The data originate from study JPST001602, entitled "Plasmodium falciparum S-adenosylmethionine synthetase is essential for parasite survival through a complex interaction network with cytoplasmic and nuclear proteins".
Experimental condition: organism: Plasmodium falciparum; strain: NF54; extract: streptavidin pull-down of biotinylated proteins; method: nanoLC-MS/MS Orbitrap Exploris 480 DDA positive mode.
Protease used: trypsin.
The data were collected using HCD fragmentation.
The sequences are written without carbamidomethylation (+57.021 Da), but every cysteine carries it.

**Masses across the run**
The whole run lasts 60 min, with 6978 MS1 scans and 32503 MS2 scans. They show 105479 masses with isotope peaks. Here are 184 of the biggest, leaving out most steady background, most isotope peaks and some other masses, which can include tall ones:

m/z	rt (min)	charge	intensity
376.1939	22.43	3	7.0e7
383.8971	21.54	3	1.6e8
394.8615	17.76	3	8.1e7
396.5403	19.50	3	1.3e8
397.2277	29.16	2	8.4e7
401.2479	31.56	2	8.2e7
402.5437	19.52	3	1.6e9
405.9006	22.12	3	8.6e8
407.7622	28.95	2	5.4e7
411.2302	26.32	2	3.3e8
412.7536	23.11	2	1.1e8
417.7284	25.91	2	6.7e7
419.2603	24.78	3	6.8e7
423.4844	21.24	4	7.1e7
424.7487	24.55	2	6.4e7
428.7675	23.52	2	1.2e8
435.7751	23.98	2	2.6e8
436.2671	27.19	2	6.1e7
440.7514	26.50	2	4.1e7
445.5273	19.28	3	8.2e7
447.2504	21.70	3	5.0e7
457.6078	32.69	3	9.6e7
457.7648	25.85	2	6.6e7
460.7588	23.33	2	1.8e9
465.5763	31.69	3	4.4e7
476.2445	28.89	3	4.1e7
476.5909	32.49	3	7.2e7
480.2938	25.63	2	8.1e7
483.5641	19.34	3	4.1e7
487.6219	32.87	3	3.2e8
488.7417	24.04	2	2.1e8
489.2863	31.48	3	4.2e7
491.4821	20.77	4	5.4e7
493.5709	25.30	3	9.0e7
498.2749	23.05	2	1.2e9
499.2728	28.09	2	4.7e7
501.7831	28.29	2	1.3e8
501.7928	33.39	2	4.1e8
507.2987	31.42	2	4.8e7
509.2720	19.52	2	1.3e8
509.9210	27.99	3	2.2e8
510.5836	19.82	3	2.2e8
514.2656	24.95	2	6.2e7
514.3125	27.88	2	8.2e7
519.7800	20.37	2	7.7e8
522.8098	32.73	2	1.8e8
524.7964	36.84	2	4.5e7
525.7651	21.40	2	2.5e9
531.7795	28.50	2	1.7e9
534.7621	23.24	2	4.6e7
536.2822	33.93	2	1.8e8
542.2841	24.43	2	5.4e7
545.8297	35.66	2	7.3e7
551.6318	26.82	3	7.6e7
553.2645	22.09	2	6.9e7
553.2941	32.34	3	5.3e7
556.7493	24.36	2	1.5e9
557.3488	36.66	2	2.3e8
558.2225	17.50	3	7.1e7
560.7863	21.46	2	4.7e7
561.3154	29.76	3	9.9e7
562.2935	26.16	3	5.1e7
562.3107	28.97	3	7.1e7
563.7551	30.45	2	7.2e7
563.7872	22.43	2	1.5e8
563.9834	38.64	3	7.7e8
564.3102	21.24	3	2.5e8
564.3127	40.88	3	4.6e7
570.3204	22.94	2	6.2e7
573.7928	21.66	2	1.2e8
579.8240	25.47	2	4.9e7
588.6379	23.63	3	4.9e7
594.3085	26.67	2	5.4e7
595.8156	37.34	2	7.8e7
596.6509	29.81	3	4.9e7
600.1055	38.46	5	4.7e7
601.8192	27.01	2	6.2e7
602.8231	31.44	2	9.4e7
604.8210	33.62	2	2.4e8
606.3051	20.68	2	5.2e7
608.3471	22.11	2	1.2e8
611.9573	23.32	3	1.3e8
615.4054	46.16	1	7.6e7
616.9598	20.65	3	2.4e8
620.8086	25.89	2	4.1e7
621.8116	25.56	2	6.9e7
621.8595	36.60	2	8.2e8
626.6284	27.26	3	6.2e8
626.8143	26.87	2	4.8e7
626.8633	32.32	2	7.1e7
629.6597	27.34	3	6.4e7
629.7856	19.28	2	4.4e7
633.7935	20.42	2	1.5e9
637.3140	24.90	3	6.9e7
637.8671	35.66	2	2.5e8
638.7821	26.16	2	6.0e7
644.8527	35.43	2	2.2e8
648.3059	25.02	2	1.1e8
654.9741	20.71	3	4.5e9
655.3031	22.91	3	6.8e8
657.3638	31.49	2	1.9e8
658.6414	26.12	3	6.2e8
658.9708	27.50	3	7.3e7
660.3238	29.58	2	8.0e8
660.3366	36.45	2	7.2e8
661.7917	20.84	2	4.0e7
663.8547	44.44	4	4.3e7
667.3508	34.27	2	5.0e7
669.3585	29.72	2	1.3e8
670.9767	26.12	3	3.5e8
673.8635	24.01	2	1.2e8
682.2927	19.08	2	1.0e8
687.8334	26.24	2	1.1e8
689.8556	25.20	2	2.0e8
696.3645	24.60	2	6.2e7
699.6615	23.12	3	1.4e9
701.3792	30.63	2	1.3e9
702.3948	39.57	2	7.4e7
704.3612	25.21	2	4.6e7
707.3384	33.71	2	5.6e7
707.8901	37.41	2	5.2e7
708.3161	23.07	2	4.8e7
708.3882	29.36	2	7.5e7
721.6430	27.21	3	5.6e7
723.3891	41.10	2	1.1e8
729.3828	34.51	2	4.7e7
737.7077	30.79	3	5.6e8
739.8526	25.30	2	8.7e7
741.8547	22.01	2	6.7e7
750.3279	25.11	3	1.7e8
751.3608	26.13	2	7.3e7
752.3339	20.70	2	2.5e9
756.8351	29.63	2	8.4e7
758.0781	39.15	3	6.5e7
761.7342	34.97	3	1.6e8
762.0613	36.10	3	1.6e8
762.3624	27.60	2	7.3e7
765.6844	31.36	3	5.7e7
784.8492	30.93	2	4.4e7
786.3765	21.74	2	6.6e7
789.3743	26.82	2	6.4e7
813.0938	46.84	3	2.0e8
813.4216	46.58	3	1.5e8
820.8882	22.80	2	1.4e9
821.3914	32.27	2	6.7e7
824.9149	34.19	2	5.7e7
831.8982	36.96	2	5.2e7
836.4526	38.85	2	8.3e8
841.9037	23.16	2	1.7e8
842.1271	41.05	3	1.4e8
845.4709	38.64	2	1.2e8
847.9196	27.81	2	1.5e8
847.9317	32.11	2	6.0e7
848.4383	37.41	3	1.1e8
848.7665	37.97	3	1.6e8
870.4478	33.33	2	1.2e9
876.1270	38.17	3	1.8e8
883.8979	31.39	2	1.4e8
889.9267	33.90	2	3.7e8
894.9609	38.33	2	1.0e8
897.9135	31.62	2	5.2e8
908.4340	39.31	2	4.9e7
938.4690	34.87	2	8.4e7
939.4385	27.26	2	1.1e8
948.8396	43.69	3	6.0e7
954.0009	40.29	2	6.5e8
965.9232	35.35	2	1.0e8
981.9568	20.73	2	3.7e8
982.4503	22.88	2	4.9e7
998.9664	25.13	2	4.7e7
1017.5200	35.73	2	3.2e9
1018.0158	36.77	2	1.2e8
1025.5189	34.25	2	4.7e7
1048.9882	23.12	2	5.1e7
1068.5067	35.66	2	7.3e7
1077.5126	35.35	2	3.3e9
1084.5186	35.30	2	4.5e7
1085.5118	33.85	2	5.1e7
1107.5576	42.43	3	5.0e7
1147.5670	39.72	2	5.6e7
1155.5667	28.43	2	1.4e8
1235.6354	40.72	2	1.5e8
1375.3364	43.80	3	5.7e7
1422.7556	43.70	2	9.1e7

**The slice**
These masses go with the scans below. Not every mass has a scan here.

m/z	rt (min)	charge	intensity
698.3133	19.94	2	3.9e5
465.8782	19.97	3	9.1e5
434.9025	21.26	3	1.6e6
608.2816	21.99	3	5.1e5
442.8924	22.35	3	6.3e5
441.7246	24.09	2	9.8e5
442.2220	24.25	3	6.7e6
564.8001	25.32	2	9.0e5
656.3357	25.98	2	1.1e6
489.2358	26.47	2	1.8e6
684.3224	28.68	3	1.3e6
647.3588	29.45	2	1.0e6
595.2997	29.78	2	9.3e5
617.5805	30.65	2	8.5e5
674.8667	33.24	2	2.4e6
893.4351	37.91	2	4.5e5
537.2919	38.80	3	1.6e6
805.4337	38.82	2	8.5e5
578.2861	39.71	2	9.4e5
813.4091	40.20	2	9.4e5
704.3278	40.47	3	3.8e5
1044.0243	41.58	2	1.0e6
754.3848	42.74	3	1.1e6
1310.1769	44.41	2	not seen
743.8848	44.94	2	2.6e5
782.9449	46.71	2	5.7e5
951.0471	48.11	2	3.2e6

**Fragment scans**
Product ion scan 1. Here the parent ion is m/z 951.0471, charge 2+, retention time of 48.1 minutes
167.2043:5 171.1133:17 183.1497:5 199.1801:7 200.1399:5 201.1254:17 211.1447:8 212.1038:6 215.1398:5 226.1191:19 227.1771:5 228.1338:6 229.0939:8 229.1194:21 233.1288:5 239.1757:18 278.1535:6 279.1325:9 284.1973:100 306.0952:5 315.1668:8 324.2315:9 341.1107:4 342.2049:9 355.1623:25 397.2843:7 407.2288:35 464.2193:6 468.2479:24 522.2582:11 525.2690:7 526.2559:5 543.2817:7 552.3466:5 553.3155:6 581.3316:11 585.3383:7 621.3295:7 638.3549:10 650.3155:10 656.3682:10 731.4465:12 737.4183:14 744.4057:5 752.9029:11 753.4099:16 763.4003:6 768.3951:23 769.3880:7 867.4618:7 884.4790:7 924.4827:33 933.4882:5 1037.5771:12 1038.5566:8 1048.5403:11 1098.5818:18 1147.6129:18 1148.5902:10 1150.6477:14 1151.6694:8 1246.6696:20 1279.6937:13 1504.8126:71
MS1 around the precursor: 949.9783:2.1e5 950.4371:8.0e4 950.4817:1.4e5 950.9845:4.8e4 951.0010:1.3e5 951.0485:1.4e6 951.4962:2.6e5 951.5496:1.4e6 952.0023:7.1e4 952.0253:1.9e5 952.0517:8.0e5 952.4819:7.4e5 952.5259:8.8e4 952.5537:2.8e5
Ion assignments: y3 +PYK at 407.2288 | y4 +D at 522.2582 | y5 +V at 621.3295 | y6 +F at 768.3951 | y7 +V at 867.4618 | y8 +G at 924.4827 | y9 +L at 1037.5771 | y10 +L at 1150.6477 | y11 +E at 1279.6937 | y13 +PQ at 1504.8126 | y13++ at 752.9029 | b2 +GL at 171.1133 | b3 +I at 284.1973 | b4 +I at 397.2843 | y13-NH3++ at 744.4057 | internal IP-CO at 183.1497 | internal LI-CO at 199.1801 | internal IP at 211.1447 | internal PQ at 226.1191 | internal LI at 227.1771 | internal IIP at 324.2315 | internal PQE at 355.1623 | internal IPQE at 468.2479 | internal PQELL at 581.3316 | internal PQELLG at 638.3549 | y13++ isotope at 753.4099
Rank 1: GLIIPQELLGVFVDPYK
Posterior probability: 99%
Likely also present: DLLSNIVVDAVLSVADMK (2+, m/z 951.53): b2 at 229.1194 | y2 at 278.1535 | b3 at 342.2049 | y4 at 464.2193 | b5 at 543.2817 | y6 at 650.3155 | y7 at 763.4003 | y10 at 1048.5403 | y11 at 1147.6129 | y12 at 1246.6696

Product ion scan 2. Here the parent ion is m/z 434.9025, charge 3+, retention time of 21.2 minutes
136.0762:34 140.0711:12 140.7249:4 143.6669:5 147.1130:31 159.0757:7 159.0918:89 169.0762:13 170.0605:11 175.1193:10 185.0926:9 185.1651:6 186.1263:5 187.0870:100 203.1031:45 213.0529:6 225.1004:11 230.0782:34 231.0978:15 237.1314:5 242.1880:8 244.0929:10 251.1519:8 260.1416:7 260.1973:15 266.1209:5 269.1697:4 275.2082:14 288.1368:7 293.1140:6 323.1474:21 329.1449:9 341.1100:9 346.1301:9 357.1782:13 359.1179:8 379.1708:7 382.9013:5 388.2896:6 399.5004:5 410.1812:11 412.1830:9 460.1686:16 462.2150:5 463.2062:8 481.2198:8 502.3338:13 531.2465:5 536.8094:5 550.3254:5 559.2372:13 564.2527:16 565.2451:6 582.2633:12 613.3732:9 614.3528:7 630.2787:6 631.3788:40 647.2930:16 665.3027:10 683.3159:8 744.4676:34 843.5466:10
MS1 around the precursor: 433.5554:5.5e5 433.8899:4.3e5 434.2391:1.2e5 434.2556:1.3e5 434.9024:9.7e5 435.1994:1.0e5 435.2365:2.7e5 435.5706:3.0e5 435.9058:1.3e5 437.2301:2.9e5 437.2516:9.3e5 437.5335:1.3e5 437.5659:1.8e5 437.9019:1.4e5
Ion assignments: y1 +K at 147.1130 | y2 +K at 275.2082 | y3 +L at 388.2896 | y4 +N at 502.3338 | y5 +E at 631.3788 | y6 +I at 744.4676 | y7 +V at 843.5466 | y9++ +DN at 536.8094 | b2 +TE at 231.0978 | b3 +D at 346.1301 | b4 +N at 460.1686 | b5 +V at 559.2372 | y5-H2O at 613.3732 | y5-NH3 at 614.3528 | a2 at 203.1031 | internal DNV at 329.1449 | internal EDN-H2O at 341.1100 | internal IEN at 357.1782 | internal EDN at 359.1179
Rank 1: TEDNVIENLKK
Posterior probability: 99%

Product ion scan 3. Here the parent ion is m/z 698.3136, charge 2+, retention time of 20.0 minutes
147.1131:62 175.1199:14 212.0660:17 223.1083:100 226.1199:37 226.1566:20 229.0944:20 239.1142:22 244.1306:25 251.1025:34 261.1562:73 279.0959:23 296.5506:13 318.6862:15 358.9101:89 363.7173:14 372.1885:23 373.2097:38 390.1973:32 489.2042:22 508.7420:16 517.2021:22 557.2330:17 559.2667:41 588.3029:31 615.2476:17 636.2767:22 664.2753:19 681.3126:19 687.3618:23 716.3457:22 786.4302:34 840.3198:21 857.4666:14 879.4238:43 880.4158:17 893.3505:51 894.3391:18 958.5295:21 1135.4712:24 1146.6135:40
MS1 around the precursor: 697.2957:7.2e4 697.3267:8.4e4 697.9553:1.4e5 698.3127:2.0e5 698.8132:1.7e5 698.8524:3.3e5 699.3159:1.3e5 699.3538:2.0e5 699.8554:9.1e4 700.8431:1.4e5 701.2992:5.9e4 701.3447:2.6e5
Ion assignments: y1 +K at 147.1131 | y2 +N at 261.1562 | y3 +E at 390.1973 | y7 at 879.4238 | y8++ +H at 508.7420 | y9++ +T at 559.2667 | b2 +YD at 279.0959 | b4 +TH at 517.2021 | b5 +F at 664.2753 | b7 +ND at 893.3505 | b9 +IE at 1135.4712 | y2-NH3 at 244.1306 | y3-H2O at 372.1885 | a2 at 251.1025 | a5 at 636.2767
Rank 1: YDTHFNDIENK
Posterior probability: 99%

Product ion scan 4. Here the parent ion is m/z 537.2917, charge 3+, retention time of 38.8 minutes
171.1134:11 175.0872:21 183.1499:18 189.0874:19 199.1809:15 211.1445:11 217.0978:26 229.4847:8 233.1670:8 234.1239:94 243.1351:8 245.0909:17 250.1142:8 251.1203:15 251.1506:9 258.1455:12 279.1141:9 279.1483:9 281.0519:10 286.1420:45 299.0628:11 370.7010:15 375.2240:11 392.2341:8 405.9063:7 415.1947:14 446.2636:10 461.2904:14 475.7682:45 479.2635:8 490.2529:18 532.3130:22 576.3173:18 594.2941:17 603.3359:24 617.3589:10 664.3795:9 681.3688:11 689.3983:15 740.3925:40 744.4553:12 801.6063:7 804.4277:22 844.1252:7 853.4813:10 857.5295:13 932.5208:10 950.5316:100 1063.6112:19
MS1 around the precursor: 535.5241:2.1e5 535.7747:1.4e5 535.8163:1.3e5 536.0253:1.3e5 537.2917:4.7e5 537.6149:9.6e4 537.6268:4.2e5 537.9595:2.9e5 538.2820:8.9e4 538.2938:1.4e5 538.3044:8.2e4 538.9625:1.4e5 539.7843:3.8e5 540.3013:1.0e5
Ion assignments: y3 +IDK at 375.2240 | y4 +D at 490.2529 | y5 +I at 603.3359 | y6 +H at 740.3925 | y6++ at 370.7010 | y7 +I at 853.4813 | y8 +P at 950.5316 | y8++ at 475.7682 | y9 +L at 1063.6112 | y9++ at 532.3130 | y11++ +GI at 617.3589 | y8-H2O at 932.5208 | b2-NH3 at 245.0909 | a2 at 234.1239 | internal GI at 171.1134 | internal LP-CO at 183.1499 | internal LP at 211.1445 | internal IH at 251.1506 | internal DGI at 286.1420 | internal LPIH at 461.2904 | internal IHID at 479.2635 | internal PIHID at 576.3173 | internal PIHIDI at 689.3983
Rank 1: NFDGILPIHIDIDK
Posterior probability: 99%

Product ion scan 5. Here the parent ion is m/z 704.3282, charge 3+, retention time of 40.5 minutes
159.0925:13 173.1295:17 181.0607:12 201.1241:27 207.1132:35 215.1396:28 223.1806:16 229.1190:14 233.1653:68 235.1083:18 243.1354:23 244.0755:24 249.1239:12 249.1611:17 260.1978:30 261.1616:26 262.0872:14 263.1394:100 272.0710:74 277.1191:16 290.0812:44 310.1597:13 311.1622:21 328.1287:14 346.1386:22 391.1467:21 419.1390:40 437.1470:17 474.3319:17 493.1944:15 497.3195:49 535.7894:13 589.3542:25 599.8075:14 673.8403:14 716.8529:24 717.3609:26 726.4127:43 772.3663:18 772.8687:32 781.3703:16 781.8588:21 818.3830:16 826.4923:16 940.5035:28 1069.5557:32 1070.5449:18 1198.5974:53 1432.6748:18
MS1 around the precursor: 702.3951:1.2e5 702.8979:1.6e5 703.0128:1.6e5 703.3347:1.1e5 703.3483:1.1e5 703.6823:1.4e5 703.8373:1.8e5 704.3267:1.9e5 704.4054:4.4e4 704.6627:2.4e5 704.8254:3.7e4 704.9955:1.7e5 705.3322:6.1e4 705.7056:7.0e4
Ion assignments: y2 +LK at 260.1978 | y4 +TI at 474.3319 | y5 +D at 589.3542 | y6 +H at 726.4127 | y8 +DV at 940.5035 | y9 +E at 1069.5557 | y10 +E at 1198.5974 | y10++ at 599.8075 | y12 +SF at 1432.6748 | y12++ at 716.8529 | y13++ +E at 781.3703 | b2 +EC at 290.0812 | b3 +F at 437.1470 | y13-H2O++ at 772.3663 | y13-NH3++ at 772.8687 | b2-H2O at 272.0710 | b3-H2O at 419.1390 | a2 at 262.0872 | internal SF-CO at 207.1132 | internal TI at 215.1396 | internal FI-CO at 233.1653 | internal SF at 235.1083 | internal IE at 243.1354 | internal FE-CO at 249.1239 | internal FI at 261.1616 | internal FE at 277.1191 | internal ESFE at 493.1944 | y12++ isotope at 717.3609
Rank 1: ECFIESFEEDVHDTILK
Posterior probability: 99%

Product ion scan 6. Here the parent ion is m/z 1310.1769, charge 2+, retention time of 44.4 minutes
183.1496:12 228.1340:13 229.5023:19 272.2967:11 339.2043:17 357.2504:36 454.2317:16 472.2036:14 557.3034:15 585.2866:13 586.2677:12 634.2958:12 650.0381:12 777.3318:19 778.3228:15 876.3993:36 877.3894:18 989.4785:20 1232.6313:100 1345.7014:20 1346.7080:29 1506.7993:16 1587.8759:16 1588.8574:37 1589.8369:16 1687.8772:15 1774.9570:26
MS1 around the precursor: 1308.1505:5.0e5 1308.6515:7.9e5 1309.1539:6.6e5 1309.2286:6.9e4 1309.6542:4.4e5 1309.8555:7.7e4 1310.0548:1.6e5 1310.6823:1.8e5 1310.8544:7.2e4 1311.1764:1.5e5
Ion assignments: y3 +PIK at 357.2504 | y10 at 1232.6313 | y11 +I at 1345.7014 | b4 at 472.2036 | b5 +L at 585.2866 | internal PLQ at 339.2043 | internal PLQD at 454.2317 | y11 isotope at 1346.7080
Rank 1: IEDNLNFSVEIIPLQDCYVPIK
Posterior probability: 90%

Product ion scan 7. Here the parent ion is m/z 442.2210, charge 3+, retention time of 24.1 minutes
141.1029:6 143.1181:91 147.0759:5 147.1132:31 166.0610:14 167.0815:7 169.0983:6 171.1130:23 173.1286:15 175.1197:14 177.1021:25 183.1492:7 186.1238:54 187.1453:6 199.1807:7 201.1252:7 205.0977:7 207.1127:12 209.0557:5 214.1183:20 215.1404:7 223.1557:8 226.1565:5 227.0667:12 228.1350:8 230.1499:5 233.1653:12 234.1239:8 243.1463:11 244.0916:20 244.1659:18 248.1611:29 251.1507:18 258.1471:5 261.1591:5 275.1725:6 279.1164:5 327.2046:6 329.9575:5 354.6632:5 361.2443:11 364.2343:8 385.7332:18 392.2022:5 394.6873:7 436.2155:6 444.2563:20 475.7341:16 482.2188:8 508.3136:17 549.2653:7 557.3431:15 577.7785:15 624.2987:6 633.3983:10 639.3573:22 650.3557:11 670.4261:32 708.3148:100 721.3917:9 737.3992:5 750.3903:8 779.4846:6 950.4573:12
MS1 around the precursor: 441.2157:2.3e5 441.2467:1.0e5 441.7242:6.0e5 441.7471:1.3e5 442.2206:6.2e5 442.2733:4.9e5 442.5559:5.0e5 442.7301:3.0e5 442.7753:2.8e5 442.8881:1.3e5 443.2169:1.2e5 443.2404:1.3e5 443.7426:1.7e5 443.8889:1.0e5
Ion assignments: y1 +R at 175.1197 | y3 +CF at 482.2188 | y5 +PE at 708.3148 | y5++ at 354.6632 | y8 +GGK at 950.4573 | y8++ at 475.7341 | y9++ +F at 549.2653 | y10++ +G at 577.7785 | b2 +GL at 171.1130 | b3 +G at 228.1350 | a2 at 143.1181 | parent-H2O+++ at 436.2155 | internal GGK at 243.1463
Rank 1: GLGFGGKPECFR
Posterior probability: 99%

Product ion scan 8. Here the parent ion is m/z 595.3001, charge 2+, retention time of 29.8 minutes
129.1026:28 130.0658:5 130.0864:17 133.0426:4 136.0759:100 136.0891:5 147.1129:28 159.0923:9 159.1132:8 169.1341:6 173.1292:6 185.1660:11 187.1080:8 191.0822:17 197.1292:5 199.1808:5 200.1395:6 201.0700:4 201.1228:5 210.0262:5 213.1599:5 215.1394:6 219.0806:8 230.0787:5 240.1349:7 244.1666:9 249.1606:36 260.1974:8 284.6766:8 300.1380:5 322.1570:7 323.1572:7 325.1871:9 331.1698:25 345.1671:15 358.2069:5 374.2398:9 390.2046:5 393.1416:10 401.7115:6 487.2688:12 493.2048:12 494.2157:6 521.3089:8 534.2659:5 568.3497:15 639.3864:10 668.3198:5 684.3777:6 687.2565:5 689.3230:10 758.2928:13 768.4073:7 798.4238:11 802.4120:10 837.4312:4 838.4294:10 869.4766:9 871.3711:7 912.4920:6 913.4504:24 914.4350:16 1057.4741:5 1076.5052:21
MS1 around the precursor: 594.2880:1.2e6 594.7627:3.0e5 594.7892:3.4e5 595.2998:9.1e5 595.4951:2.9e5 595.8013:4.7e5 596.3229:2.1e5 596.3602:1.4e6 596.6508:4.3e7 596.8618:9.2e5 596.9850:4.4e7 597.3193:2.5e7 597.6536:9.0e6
Ion assignments: y1 +K at 147.1129 | y2 +I at 260.1974 | y3 +N at 374.2398 | y4 +F at 521.3089 | y5 +Y at 684.3777 | y6 +N at 798.4238 | y7 +D at 913.4504 | y8 +Y at 1076.5052 | y1-H2O at 129.1026 | y1-NH3 at 130.0864 | a2 at 249.1606 | internal YDN at 393.1416 | immonium Y at 136.0759
Rank 1: IYDNYFNIK
Posterior probability: 99%

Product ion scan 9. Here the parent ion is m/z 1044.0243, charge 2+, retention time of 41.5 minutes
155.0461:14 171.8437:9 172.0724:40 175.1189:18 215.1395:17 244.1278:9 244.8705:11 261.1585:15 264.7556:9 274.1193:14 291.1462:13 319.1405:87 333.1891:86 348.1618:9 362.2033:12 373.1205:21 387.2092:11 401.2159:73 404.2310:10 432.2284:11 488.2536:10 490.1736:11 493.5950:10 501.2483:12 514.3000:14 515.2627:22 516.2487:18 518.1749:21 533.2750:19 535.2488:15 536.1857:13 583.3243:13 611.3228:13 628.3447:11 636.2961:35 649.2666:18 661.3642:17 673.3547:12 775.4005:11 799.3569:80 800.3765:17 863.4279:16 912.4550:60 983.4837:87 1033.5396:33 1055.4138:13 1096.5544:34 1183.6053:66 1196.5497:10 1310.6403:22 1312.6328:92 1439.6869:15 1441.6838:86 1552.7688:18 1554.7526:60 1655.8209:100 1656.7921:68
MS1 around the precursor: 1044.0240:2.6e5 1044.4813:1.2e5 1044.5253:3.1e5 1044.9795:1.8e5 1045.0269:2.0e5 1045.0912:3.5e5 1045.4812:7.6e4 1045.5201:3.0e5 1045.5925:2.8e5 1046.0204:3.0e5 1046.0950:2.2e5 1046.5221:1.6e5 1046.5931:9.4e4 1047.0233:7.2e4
Ion assignments: y1 +R at 175.1189 | y3 +GT at 333.1891 | y5 +SD at 535.2488 | y6 +T at 636.2961 | y7 +Y at 799.3569 | y8 +L at 912.4550 | y9 +A at 983.4837 | y10 +I at 1096.5544 | y11 +S at 1183.6053 | y12 +E at 1312.6328 | y13 +E at 1441.6838 | y14 +L at 1554.7526 | y15 +T at 1655.8209 | b2 +GN at 172.0724 | b3 +F at 319.1405 | b4 +I at 432.2284 | b5 +T at 533.2750 | b7 +LE at 775.4005 | b14 at 1552.7688 | b2-NH3 at 155.0461 | b5-H2O at 515.2627 | b5-NH3 at 516.2487 | b6-H2O at 628.3447 | a3 at 291.1462 | a4 at 404.2310 | internal IT at 215.1395 | internal FI at 261.1585
Rank 1: GNFITLEESIALYTSDGTR
Posterior probability: 99%

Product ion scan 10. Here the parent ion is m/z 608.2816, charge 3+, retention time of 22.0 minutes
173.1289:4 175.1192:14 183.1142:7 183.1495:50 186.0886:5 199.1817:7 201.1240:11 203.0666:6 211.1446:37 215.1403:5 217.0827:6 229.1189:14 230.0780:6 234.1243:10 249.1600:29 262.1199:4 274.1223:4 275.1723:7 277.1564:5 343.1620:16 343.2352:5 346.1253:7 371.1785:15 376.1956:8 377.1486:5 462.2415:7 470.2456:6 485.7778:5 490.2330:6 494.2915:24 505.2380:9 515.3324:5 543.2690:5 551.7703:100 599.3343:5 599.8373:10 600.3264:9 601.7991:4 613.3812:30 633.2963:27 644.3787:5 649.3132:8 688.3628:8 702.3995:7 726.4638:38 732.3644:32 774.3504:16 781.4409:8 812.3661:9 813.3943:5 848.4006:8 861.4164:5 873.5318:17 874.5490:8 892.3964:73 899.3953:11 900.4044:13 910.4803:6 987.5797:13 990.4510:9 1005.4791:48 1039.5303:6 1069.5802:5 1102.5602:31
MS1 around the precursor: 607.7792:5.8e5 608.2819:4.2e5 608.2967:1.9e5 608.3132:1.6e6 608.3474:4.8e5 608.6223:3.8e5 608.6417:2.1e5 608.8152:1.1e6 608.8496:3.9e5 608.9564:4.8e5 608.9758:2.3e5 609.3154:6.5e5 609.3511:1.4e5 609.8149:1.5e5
Ion assignments: none made
Rank 1: unassigned
Several fragments fit a peptide of similar m/z: LDNFINRPVK (2+, m/z 608.35): b2 at 229.1189 | b3 at 343.1620 | y3 at 343.2352 | b4 at 490.2330 | y5 at 613.3812 | y6 at 726.4638 | y7 at 873.5318 | y8 at 987.5797 | b9 at 1069.5802

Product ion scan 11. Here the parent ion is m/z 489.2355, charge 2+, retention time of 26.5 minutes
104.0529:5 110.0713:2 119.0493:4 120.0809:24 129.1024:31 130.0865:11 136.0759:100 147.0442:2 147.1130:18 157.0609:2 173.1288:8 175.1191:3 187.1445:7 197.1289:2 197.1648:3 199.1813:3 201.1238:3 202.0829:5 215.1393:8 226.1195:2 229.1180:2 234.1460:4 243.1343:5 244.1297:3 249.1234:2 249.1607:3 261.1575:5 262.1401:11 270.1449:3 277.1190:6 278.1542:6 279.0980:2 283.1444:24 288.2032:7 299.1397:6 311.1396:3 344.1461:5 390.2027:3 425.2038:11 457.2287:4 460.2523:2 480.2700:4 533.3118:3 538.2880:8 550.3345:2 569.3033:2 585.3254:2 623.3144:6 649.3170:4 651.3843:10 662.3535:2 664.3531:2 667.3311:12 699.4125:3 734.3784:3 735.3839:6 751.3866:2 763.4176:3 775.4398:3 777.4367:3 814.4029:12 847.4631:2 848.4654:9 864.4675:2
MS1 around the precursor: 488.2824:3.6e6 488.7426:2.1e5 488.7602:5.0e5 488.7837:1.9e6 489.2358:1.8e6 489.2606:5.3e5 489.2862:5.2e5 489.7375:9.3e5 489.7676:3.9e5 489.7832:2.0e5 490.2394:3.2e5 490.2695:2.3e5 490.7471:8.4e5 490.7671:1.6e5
Ion assignments: y1 +K at 147.1130 | y2 +D at 262.1401 | y3 +Y at 425.2038 | y4 +L at 538.2880 | y5 +E at 667.3311 | y6 +F at 814.4029 | b2 +YF at 311.1396 | y1-H2O at 129.1024 | y1-NH3 at 130.0865 | y2-H2O at 244.1297 | y5-H2O at 649.3170 | a2 at 283.1444 | internal EL-CO at 215.1393 | internal EL at 243.1343 | internal FE-CO at 249.1234 | internal FE at 277.1190 | internal YD at 279.0980 | internal FEL at 390.2027 | immonium F at 120.0809 | immonium Y at 136.0759
Rank 1: YFELYDK
Posterior probability: 99%

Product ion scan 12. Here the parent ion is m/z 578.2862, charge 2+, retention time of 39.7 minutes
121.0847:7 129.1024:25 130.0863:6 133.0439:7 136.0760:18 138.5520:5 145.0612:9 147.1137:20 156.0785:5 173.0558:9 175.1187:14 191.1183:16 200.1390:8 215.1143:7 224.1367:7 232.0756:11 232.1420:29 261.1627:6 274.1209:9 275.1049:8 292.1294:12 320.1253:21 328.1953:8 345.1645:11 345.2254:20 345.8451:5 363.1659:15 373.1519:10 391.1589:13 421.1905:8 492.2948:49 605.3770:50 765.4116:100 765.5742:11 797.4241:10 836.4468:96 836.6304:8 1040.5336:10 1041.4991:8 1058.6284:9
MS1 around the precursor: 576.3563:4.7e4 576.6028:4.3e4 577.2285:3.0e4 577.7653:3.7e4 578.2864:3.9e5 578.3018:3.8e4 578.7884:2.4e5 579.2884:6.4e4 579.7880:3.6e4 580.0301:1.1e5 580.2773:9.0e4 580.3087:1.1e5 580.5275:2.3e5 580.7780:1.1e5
Ion assignments: y1 +R at 175.1187 | y2 +G at 232.1420 | y3 +L at 345.2254 | y4 +F at 492.2948 | y5 +L at 605.3770 | y6 +C at 765.4116 | y7 +A at 836.4468 | y9 +GF at 1040.5336 | b2 +N(deam)G at 173.0558 | b3 +F at 320.1253 | b4 +A at 391.1589 | y2-NH3 at 215.1143 | y3-NH3 at 328.1953 | b4-H2O at 373.1519 | a2 at 145.0612 | a3 at 292.1294 | a4 at 363.1659 | internal AC at 232.0756 | internal LF at 261.1627 | internal CL at 274.1209 | internal CLF at 421.1905 | immonium C(cam) at 133.0439
Rank 1: N(deam)GFACLFLGR
Posterior probability: 99%

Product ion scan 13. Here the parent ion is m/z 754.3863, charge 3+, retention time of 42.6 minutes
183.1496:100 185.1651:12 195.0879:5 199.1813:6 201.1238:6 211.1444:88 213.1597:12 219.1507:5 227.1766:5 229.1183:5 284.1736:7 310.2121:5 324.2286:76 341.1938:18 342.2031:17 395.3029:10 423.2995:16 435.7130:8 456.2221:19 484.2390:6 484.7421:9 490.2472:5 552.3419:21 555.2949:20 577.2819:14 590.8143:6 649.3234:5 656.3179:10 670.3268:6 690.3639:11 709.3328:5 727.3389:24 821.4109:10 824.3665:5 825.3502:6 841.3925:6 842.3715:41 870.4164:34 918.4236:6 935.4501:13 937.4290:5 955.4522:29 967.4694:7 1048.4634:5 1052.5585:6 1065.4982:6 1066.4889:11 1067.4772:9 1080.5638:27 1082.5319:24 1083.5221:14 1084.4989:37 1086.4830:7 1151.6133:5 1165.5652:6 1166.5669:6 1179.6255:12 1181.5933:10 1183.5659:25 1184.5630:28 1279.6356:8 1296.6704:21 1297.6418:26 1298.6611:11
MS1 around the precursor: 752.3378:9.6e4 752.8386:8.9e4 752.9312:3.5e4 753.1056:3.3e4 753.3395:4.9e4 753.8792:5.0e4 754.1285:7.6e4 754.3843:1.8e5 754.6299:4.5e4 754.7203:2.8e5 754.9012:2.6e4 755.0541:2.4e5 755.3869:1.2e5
Ion assignments: y4 at 490.2472 | y5 +S at 577.2819 | y6 +I at 690.3639 | y7 +M at 821.4109 | y8 +N at 935.4501 | y9 +F at 1082.5319 | y10 +V at 1181.5933 | b5 at 656.3179 | b7 +VD at 870.4164 | b7++ at 435.7130 | b8 +P at 967.4694 | b8++ at 484.2390 | b9 +L at 1080.5638 | b10 +V at 1179.6255 | y8-NH3 at 918.4236 | y9-NH3 at 1065.4982 | a9 at 1052.5585
Rank 1: RLPCEVDPLVFNMISDIDK
Posterior probability: 99%

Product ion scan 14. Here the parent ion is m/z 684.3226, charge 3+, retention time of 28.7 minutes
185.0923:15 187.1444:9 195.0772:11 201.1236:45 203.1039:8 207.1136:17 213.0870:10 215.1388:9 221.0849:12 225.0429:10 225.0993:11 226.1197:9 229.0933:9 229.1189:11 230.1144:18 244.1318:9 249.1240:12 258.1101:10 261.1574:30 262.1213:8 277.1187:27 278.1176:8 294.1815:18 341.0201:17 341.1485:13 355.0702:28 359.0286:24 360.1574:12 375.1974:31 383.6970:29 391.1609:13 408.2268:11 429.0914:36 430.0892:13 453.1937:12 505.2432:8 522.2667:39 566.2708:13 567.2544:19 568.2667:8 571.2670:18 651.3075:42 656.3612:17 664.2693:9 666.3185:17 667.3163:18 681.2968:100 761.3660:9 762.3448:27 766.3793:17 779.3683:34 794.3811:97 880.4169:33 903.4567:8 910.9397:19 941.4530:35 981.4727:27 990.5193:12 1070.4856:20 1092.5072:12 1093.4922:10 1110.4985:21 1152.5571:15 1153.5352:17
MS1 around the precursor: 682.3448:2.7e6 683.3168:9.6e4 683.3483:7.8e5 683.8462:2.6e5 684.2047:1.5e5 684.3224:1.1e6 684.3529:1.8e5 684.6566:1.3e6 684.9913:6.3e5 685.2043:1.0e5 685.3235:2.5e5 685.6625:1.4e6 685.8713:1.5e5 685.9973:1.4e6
Ion assignments: y2 +NK at 261.1574 | y3 +N at 375.1974 | y4 +F at 522.2667 | y5 +E at 651.3075 | y6 +Q at 779.3683 | y7 +T at 880.4169 | y8 +T at 981.4727 | y9 +E at 1110.4985 | b2 +DI at 229.1189 | b5 +SHN at 567.2544 | b6 +N at 681.2968 | b6++ at 341.1485 | b7 +I at 794.3811 | b8 +F at 941.4530 | b9 +E at 1070.4856 | y2-NH3 at 244.1318 | y4-NH3 at 505.2432 | y6-H2O at 761.3660 | y6-NH3 at 762.3448 | y9-H2O at 1092.5072 | y9-NH3 at 1093.4922 | b6-NH3 at 664.2693 | b10-H2O at 1153.5352 | a2 at 201.1236 | internal TT-H2O at 185.0923 | internal TT at 203.1039 | internal SH at 225.0993 | internal NN at 229.0933 | internal TQ at 230.1144 | internal FE-CO at 249.1240 | internal QE at 258.1101 | internal FN at 262.1213 | internal FE at 277.1187 | internal EFN at 391.1609
Rank 1: DISHNNIFETTQEFNNK
Posterior probability: 99%

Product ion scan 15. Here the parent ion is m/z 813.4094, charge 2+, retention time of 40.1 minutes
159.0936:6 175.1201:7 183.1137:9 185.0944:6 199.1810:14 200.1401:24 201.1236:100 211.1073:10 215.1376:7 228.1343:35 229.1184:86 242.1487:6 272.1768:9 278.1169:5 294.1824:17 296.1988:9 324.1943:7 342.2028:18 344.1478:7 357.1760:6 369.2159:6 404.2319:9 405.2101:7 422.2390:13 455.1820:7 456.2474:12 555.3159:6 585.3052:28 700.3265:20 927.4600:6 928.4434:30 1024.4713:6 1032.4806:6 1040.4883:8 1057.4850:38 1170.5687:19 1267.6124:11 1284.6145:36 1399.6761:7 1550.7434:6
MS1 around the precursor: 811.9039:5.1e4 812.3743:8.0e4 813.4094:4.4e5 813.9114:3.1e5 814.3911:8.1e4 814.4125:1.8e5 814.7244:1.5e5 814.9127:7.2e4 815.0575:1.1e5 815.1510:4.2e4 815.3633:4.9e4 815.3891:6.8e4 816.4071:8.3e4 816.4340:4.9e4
Ion assignments: y2 +FK at 294.1824 | y3 +Q at 422.2390 | y4 +Y at 585.3052 | y5 +D at 700.3265 | y7 +DL at 928.4434 | y8 +E at 1057.4850 | y9 +L at 1170.5687 | y10 +N at 1284.6145 | b2 +DL at 229.1184 | b3 +I at 342.2028 | b4 +N at 456.2474 | y3-H2O at 404.2319 | y3-NH3 at 405.2101 | b2-H2O at 211.1073 | b3-H2O at 324.1943 | a2 at 201.1236 | internal IN-CO at 200.1401 | internal IN at 228.1343 | internal DLD at 344.1478 | internal NLE at 357.1760
Rank 1: DLINLEDLDYQFK
Posterior probability: 99%

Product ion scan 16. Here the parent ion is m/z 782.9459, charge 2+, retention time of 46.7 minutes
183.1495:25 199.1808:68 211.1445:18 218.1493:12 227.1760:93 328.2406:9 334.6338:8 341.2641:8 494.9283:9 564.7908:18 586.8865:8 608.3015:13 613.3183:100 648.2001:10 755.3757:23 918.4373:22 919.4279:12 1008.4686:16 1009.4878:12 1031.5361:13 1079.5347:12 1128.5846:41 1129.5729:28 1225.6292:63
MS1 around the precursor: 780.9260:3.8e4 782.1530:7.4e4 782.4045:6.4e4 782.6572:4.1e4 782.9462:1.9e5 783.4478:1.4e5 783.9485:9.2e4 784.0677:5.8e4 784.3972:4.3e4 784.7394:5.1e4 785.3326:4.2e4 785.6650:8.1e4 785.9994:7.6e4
Ion assignments: y2 +AK at 218.1493 | y5 +FNE at 608.3015 | y6 +F at 755.3757 | y7 +Y at 918.4373 | y9 +PL at 1128.5846 | y9++ at 564.7908 | y10 +P at 1225.6292 | y10++ at 613.3183 | b2 +IL at 227.1760 | a2 at 199.1808 | internal LP-CO at 183.1495 | internal LP at 211.1445
Rank 1: ILLPPLYFFNEAK
Posterior probability: 99%

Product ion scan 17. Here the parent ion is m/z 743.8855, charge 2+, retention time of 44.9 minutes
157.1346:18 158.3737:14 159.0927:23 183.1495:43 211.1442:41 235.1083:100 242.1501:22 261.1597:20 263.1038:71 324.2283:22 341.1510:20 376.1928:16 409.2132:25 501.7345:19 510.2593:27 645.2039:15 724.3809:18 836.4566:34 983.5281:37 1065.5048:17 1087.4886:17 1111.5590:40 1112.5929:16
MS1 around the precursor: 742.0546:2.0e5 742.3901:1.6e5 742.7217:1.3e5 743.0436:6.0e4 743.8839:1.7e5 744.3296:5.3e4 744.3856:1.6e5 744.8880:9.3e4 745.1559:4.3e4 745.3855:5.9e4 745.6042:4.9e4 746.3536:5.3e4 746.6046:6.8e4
Ion assignments: y3 +FDK at 409.2132 | y4 +T at 510.2593 | y7 +LNV at 836.4566 | y8 +F at 983.5281 | b2 +DF at 263.1038 | b3 +I at 376.1928 | a2 at 235.1083 | internal IQ at 242.1501 | internal FI at 261.1597
Rank 1: DFIQFLNVTFDK
Posterior probability: 99%

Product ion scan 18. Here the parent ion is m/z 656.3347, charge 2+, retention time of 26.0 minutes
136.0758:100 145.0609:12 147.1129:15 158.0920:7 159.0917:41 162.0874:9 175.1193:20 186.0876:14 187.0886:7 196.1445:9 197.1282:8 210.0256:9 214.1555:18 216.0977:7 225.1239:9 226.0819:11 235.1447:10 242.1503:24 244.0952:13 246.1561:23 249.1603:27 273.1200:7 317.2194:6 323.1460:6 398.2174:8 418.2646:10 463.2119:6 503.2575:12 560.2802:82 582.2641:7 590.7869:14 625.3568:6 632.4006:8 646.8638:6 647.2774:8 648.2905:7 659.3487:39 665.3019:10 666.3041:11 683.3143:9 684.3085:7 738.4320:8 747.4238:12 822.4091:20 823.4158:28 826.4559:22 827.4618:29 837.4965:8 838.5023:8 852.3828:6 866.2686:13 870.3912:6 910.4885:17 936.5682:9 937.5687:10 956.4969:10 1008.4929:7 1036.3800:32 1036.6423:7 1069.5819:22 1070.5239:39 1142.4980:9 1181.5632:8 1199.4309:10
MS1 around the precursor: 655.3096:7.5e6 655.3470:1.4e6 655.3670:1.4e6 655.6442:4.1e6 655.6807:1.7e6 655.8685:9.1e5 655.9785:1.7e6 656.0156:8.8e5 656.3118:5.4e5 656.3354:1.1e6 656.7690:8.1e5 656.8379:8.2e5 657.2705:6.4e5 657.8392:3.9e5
Ion assignments: y1 +K at 147.1129 | y3 +GI at 317.2194 | y4 +T at 418.2646 | y6 +TL at 632.4006 | y7 +D at 747.4238 | y8 +Y at 910.4885 | y9 +C at 1070.5239 | b2 +IQ at 242.1503 | y10-NH3 at 1181.5632 | y10-H2O++ at 590.7869 | b2-NH3 at 225.1239 | a2 at 214.1555 | immonium Y at 136.0758
Rank 1: IQCYDTLTGIK
Posterior probability: 99%
Likely also present: NAHSATTWSGQYVGGAEAR (3+, m/z 654.98): y1 at 175.1193 | b2 at 186.0876 | y2 at 246.1561 | b3 at 323.1460 | y5 at 503.2575 | y6 at 560.2802 | b6 at 582.2641 | y7 at 659.3487 | b7 at 683.3143 | y8 at 822.4091

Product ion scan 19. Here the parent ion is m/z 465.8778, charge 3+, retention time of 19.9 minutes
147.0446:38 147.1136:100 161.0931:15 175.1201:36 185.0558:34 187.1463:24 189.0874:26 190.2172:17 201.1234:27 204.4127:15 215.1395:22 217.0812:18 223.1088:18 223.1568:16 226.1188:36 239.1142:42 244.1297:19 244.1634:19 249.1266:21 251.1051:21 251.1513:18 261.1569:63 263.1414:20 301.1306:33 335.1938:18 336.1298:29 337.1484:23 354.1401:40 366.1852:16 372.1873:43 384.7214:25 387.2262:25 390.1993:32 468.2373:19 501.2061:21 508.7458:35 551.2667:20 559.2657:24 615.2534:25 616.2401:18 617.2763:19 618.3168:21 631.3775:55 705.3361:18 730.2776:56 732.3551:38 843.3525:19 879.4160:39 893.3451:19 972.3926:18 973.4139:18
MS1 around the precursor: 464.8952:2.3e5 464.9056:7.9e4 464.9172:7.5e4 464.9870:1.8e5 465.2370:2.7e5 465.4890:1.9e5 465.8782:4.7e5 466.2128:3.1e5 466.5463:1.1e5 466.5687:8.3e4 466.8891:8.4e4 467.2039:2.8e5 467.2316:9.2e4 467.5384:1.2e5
Same neutral mass as scan 3, at another charge and at about the same time. The peaks in common include scan 3's b7, y1, y2, y3, y7, y8++ and y9++.
Ion assignments: y1 +K at 147.1136 | y2 +N at 261.1569 | y3 +E at 390.1993 | y5 +DI at 618.3168 | y6 +N at 732.3551 | y7 +F at 879.4160 | y8++ +H at 508.7458 | y9++ +T at 559.2657 | b7 at 893.3451 | y2-NH3 at 244.1297 | y3-H2O at 372.1873 | a2 at 251.1051 | internal DTH-H2O at 336.1298 | internal DTH at 354.1401
Rank 1: YDTHFNDIENK
Posterior probability: 99%

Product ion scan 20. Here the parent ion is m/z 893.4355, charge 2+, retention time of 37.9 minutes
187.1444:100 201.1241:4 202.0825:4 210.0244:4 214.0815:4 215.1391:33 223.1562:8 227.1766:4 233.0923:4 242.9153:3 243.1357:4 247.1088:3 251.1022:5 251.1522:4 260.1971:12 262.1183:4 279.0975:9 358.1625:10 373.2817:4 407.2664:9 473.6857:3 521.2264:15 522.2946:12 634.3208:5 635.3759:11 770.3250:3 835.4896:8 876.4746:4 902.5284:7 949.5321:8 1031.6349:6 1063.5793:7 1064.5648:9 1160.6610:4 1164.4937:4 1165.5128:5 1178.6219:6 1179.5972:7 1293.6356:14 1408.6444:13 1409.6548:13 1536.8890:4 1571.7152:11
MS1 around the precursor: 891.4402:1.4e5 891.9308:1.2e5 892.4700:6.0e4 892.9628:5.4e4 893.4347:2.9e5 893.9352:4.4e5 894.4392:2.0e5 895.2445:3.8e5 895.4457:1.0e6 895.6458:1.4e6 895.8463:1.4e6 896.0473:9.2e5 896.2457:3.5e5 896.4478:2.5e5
Ion assignments: none made
Rank 1: not identified

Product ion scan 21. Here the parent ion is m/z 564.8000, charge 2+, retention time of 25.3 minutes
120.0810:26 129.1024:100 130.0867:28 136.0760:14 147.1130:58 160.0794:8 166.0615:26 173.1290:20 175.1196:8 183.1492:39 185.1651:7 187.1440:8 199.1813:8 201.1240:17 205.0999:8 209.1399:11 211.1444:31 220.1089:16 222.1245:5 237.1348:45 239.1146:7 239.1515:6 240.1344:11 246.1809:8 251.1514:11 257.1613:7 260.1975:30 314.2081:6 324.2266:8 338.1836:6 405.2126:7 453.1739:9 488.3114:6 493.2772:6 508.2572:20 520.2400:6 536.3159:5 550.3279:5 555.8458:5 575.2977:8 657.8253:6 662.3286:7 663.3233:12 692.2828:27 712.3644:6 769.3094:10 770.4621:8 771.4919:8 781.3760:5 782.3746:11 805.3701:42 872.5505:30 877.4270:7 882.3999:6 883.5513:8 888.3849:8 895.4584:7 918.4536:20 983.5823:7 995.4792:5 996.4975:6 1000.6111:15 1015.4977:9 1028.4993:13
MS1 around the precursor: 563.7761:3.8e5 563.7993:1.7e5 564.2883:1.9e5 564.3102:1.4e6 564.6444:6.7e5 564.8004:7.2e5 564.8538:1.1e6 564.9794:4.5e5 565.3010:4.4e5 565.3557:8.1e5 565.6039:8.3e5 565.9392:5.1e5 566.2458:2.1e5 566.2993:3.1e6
Ion assignments: y1 +K at 147.1130 | y4 +GNS at 405.2126 | y5 +D at 520.2400 | y7 +GD at 692.2828 | y8 +I at 805.3701 | y9 +I at 918.4536 | y10 +P at 1015.4977 | y10++ at 508.2572 | b2 +IP at 211.1444 | b3 +I at 324.2266 | b9 at 895.4584 | y1-H2O at 129.1024 | y1-NH3 at 130.0867 | b9-H2O at 877.4270 | a2 at 183.1492
Rank 1: IPIIGDDGNSK
Posterior probability: 99%

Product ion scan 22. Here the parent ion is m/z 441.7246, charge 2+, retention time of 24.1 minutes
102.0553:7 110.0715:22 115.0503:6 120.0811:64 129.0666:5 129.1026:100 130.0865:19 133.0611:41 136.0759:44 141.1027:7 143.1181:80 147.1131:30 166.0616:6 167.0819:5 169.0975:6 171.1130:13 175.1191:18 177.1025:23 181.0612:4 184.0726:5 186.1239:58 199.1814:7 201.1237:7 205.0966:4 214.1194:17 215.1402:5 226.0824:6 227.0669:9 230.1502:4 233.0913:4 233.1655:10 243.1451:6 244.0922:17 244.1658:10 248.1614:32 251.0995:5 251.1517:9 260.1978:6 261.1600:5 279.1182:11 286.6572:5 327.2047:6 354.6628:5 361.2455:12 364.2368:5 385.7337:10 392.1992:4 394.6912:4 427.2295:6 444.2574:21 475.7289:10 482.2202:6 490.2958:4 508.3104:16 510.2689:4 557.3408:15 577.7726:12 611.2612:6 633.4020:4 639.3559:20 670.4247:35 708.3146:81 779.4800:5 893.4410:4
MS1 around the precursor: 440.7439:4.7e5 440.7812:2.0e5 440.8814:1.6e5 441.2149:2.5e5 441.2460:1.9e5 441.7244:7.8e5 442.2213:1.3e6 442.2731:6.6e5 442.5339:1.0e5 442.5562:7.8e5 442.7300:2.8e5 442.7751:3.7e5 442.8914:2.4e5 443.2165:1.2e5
Ion assignments: y1 +K at 147.1131 | y2 +T at 248.1614 | y3 +L at 361.2455 | y4 +F at 508.3104 | y5 +M at 639.3559 | b2 +DQ at 244.0922 | y1-H2O at 129.1026 | y1-NH3 at 130.0865 | y2-H2O at 230.1502 | b2-H2O at 226.0824 | b2-NH3 at 227.0669 | internal MFL at 392.1992 | immonium F at 120.0811
Rank 1: DQMFLTK
Posterior probability: 99%

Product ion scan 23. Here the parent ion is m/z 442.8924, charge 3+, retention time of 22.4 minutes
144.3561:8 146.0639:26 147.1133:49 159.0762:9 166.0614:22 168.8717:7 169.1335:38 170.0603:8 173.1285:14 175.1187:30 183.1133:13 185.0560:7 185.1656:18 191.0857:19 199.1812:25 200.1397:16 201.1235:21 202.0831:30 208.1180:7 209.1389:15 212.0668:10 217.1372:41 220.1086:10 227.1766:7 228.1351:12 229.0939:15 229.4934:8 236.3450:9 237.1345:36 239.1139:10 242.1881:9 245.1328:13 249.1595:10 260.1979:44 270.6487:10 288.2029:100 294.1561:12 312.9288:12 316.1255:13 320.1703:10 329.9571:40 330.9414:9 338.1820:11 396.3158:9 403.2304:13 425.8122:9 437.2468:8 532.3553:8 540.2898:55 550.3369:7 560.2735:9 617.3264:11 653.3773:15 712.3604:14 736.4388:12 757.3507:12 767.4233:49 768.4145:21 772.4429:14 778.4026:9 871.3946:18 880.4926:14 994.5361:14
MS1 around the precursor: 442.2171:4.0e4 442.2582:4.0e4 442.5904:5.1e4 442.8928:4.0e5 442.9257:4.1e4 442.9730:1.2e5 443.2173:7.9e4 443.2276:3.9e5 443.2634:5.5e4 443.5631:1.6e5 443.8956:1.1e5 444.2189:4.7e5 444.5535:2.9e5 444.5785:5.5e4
Ion assignments: y1 +R at 175.1187 | y2 +I at 288.2029 | y3 +D at 403.2304 | y4 +H at 540.2898 | y4++ at 270.6487 | y5 +I at 653.3773 | y6 +N at 767.4233 | y7 +L at 880.4926 | y8 +N at 994.5361 | a2 at 191.0857 | internal SNN at 316.1255
Rank 1: MSNNLNIHDIR
Posterior probability: 99%

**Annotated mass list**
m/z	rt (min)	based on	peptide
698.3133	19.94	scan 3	YDTHFNDIENK
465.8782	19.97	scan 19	YDTHFNDIENK
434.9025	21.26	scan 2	TEDNVIENLKK
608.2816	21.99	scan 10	unknown
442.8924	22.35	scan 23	MSNNLNIHDIR
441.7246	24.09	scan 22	DQMFLTK
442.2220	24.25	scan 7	GLGFGGKPECFR
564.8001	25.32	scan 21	IPIIGDDGNSK
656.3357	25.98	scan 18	IQCYDTLTGIK
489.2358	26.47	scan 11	YFELYDK
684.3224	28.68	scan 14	DISHNNIFETTQEFNNK
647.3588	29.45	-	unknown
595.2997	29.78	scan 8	IYDNYFNIK
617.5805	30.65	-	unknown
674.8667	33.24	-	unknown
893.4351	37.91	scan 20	unknown
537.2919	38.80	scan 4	NFDGILPIHIDIDK
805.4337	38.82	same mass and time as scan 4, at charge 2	NFDGILPIHIDIDK
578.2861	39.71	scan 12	N(deam)GFACLFLGR
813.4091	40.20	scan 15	DLINLEDLDYQFK
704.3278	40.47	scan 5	ECFIESFEEDVHDTILK
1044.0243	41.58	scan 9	GNFITLEESIALYTSDGTR
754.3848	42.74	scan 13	RLPCEVDPLVFNMISDIDK
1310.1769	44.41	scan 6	IEDNLNFSVEIIPLQDCYVPIK
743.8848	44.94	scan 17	DFIQFLNVTFDK
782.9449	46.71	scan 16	ILLPPLYFFNEAK
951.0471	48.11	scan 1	GLIIPQELLGVFVDPYK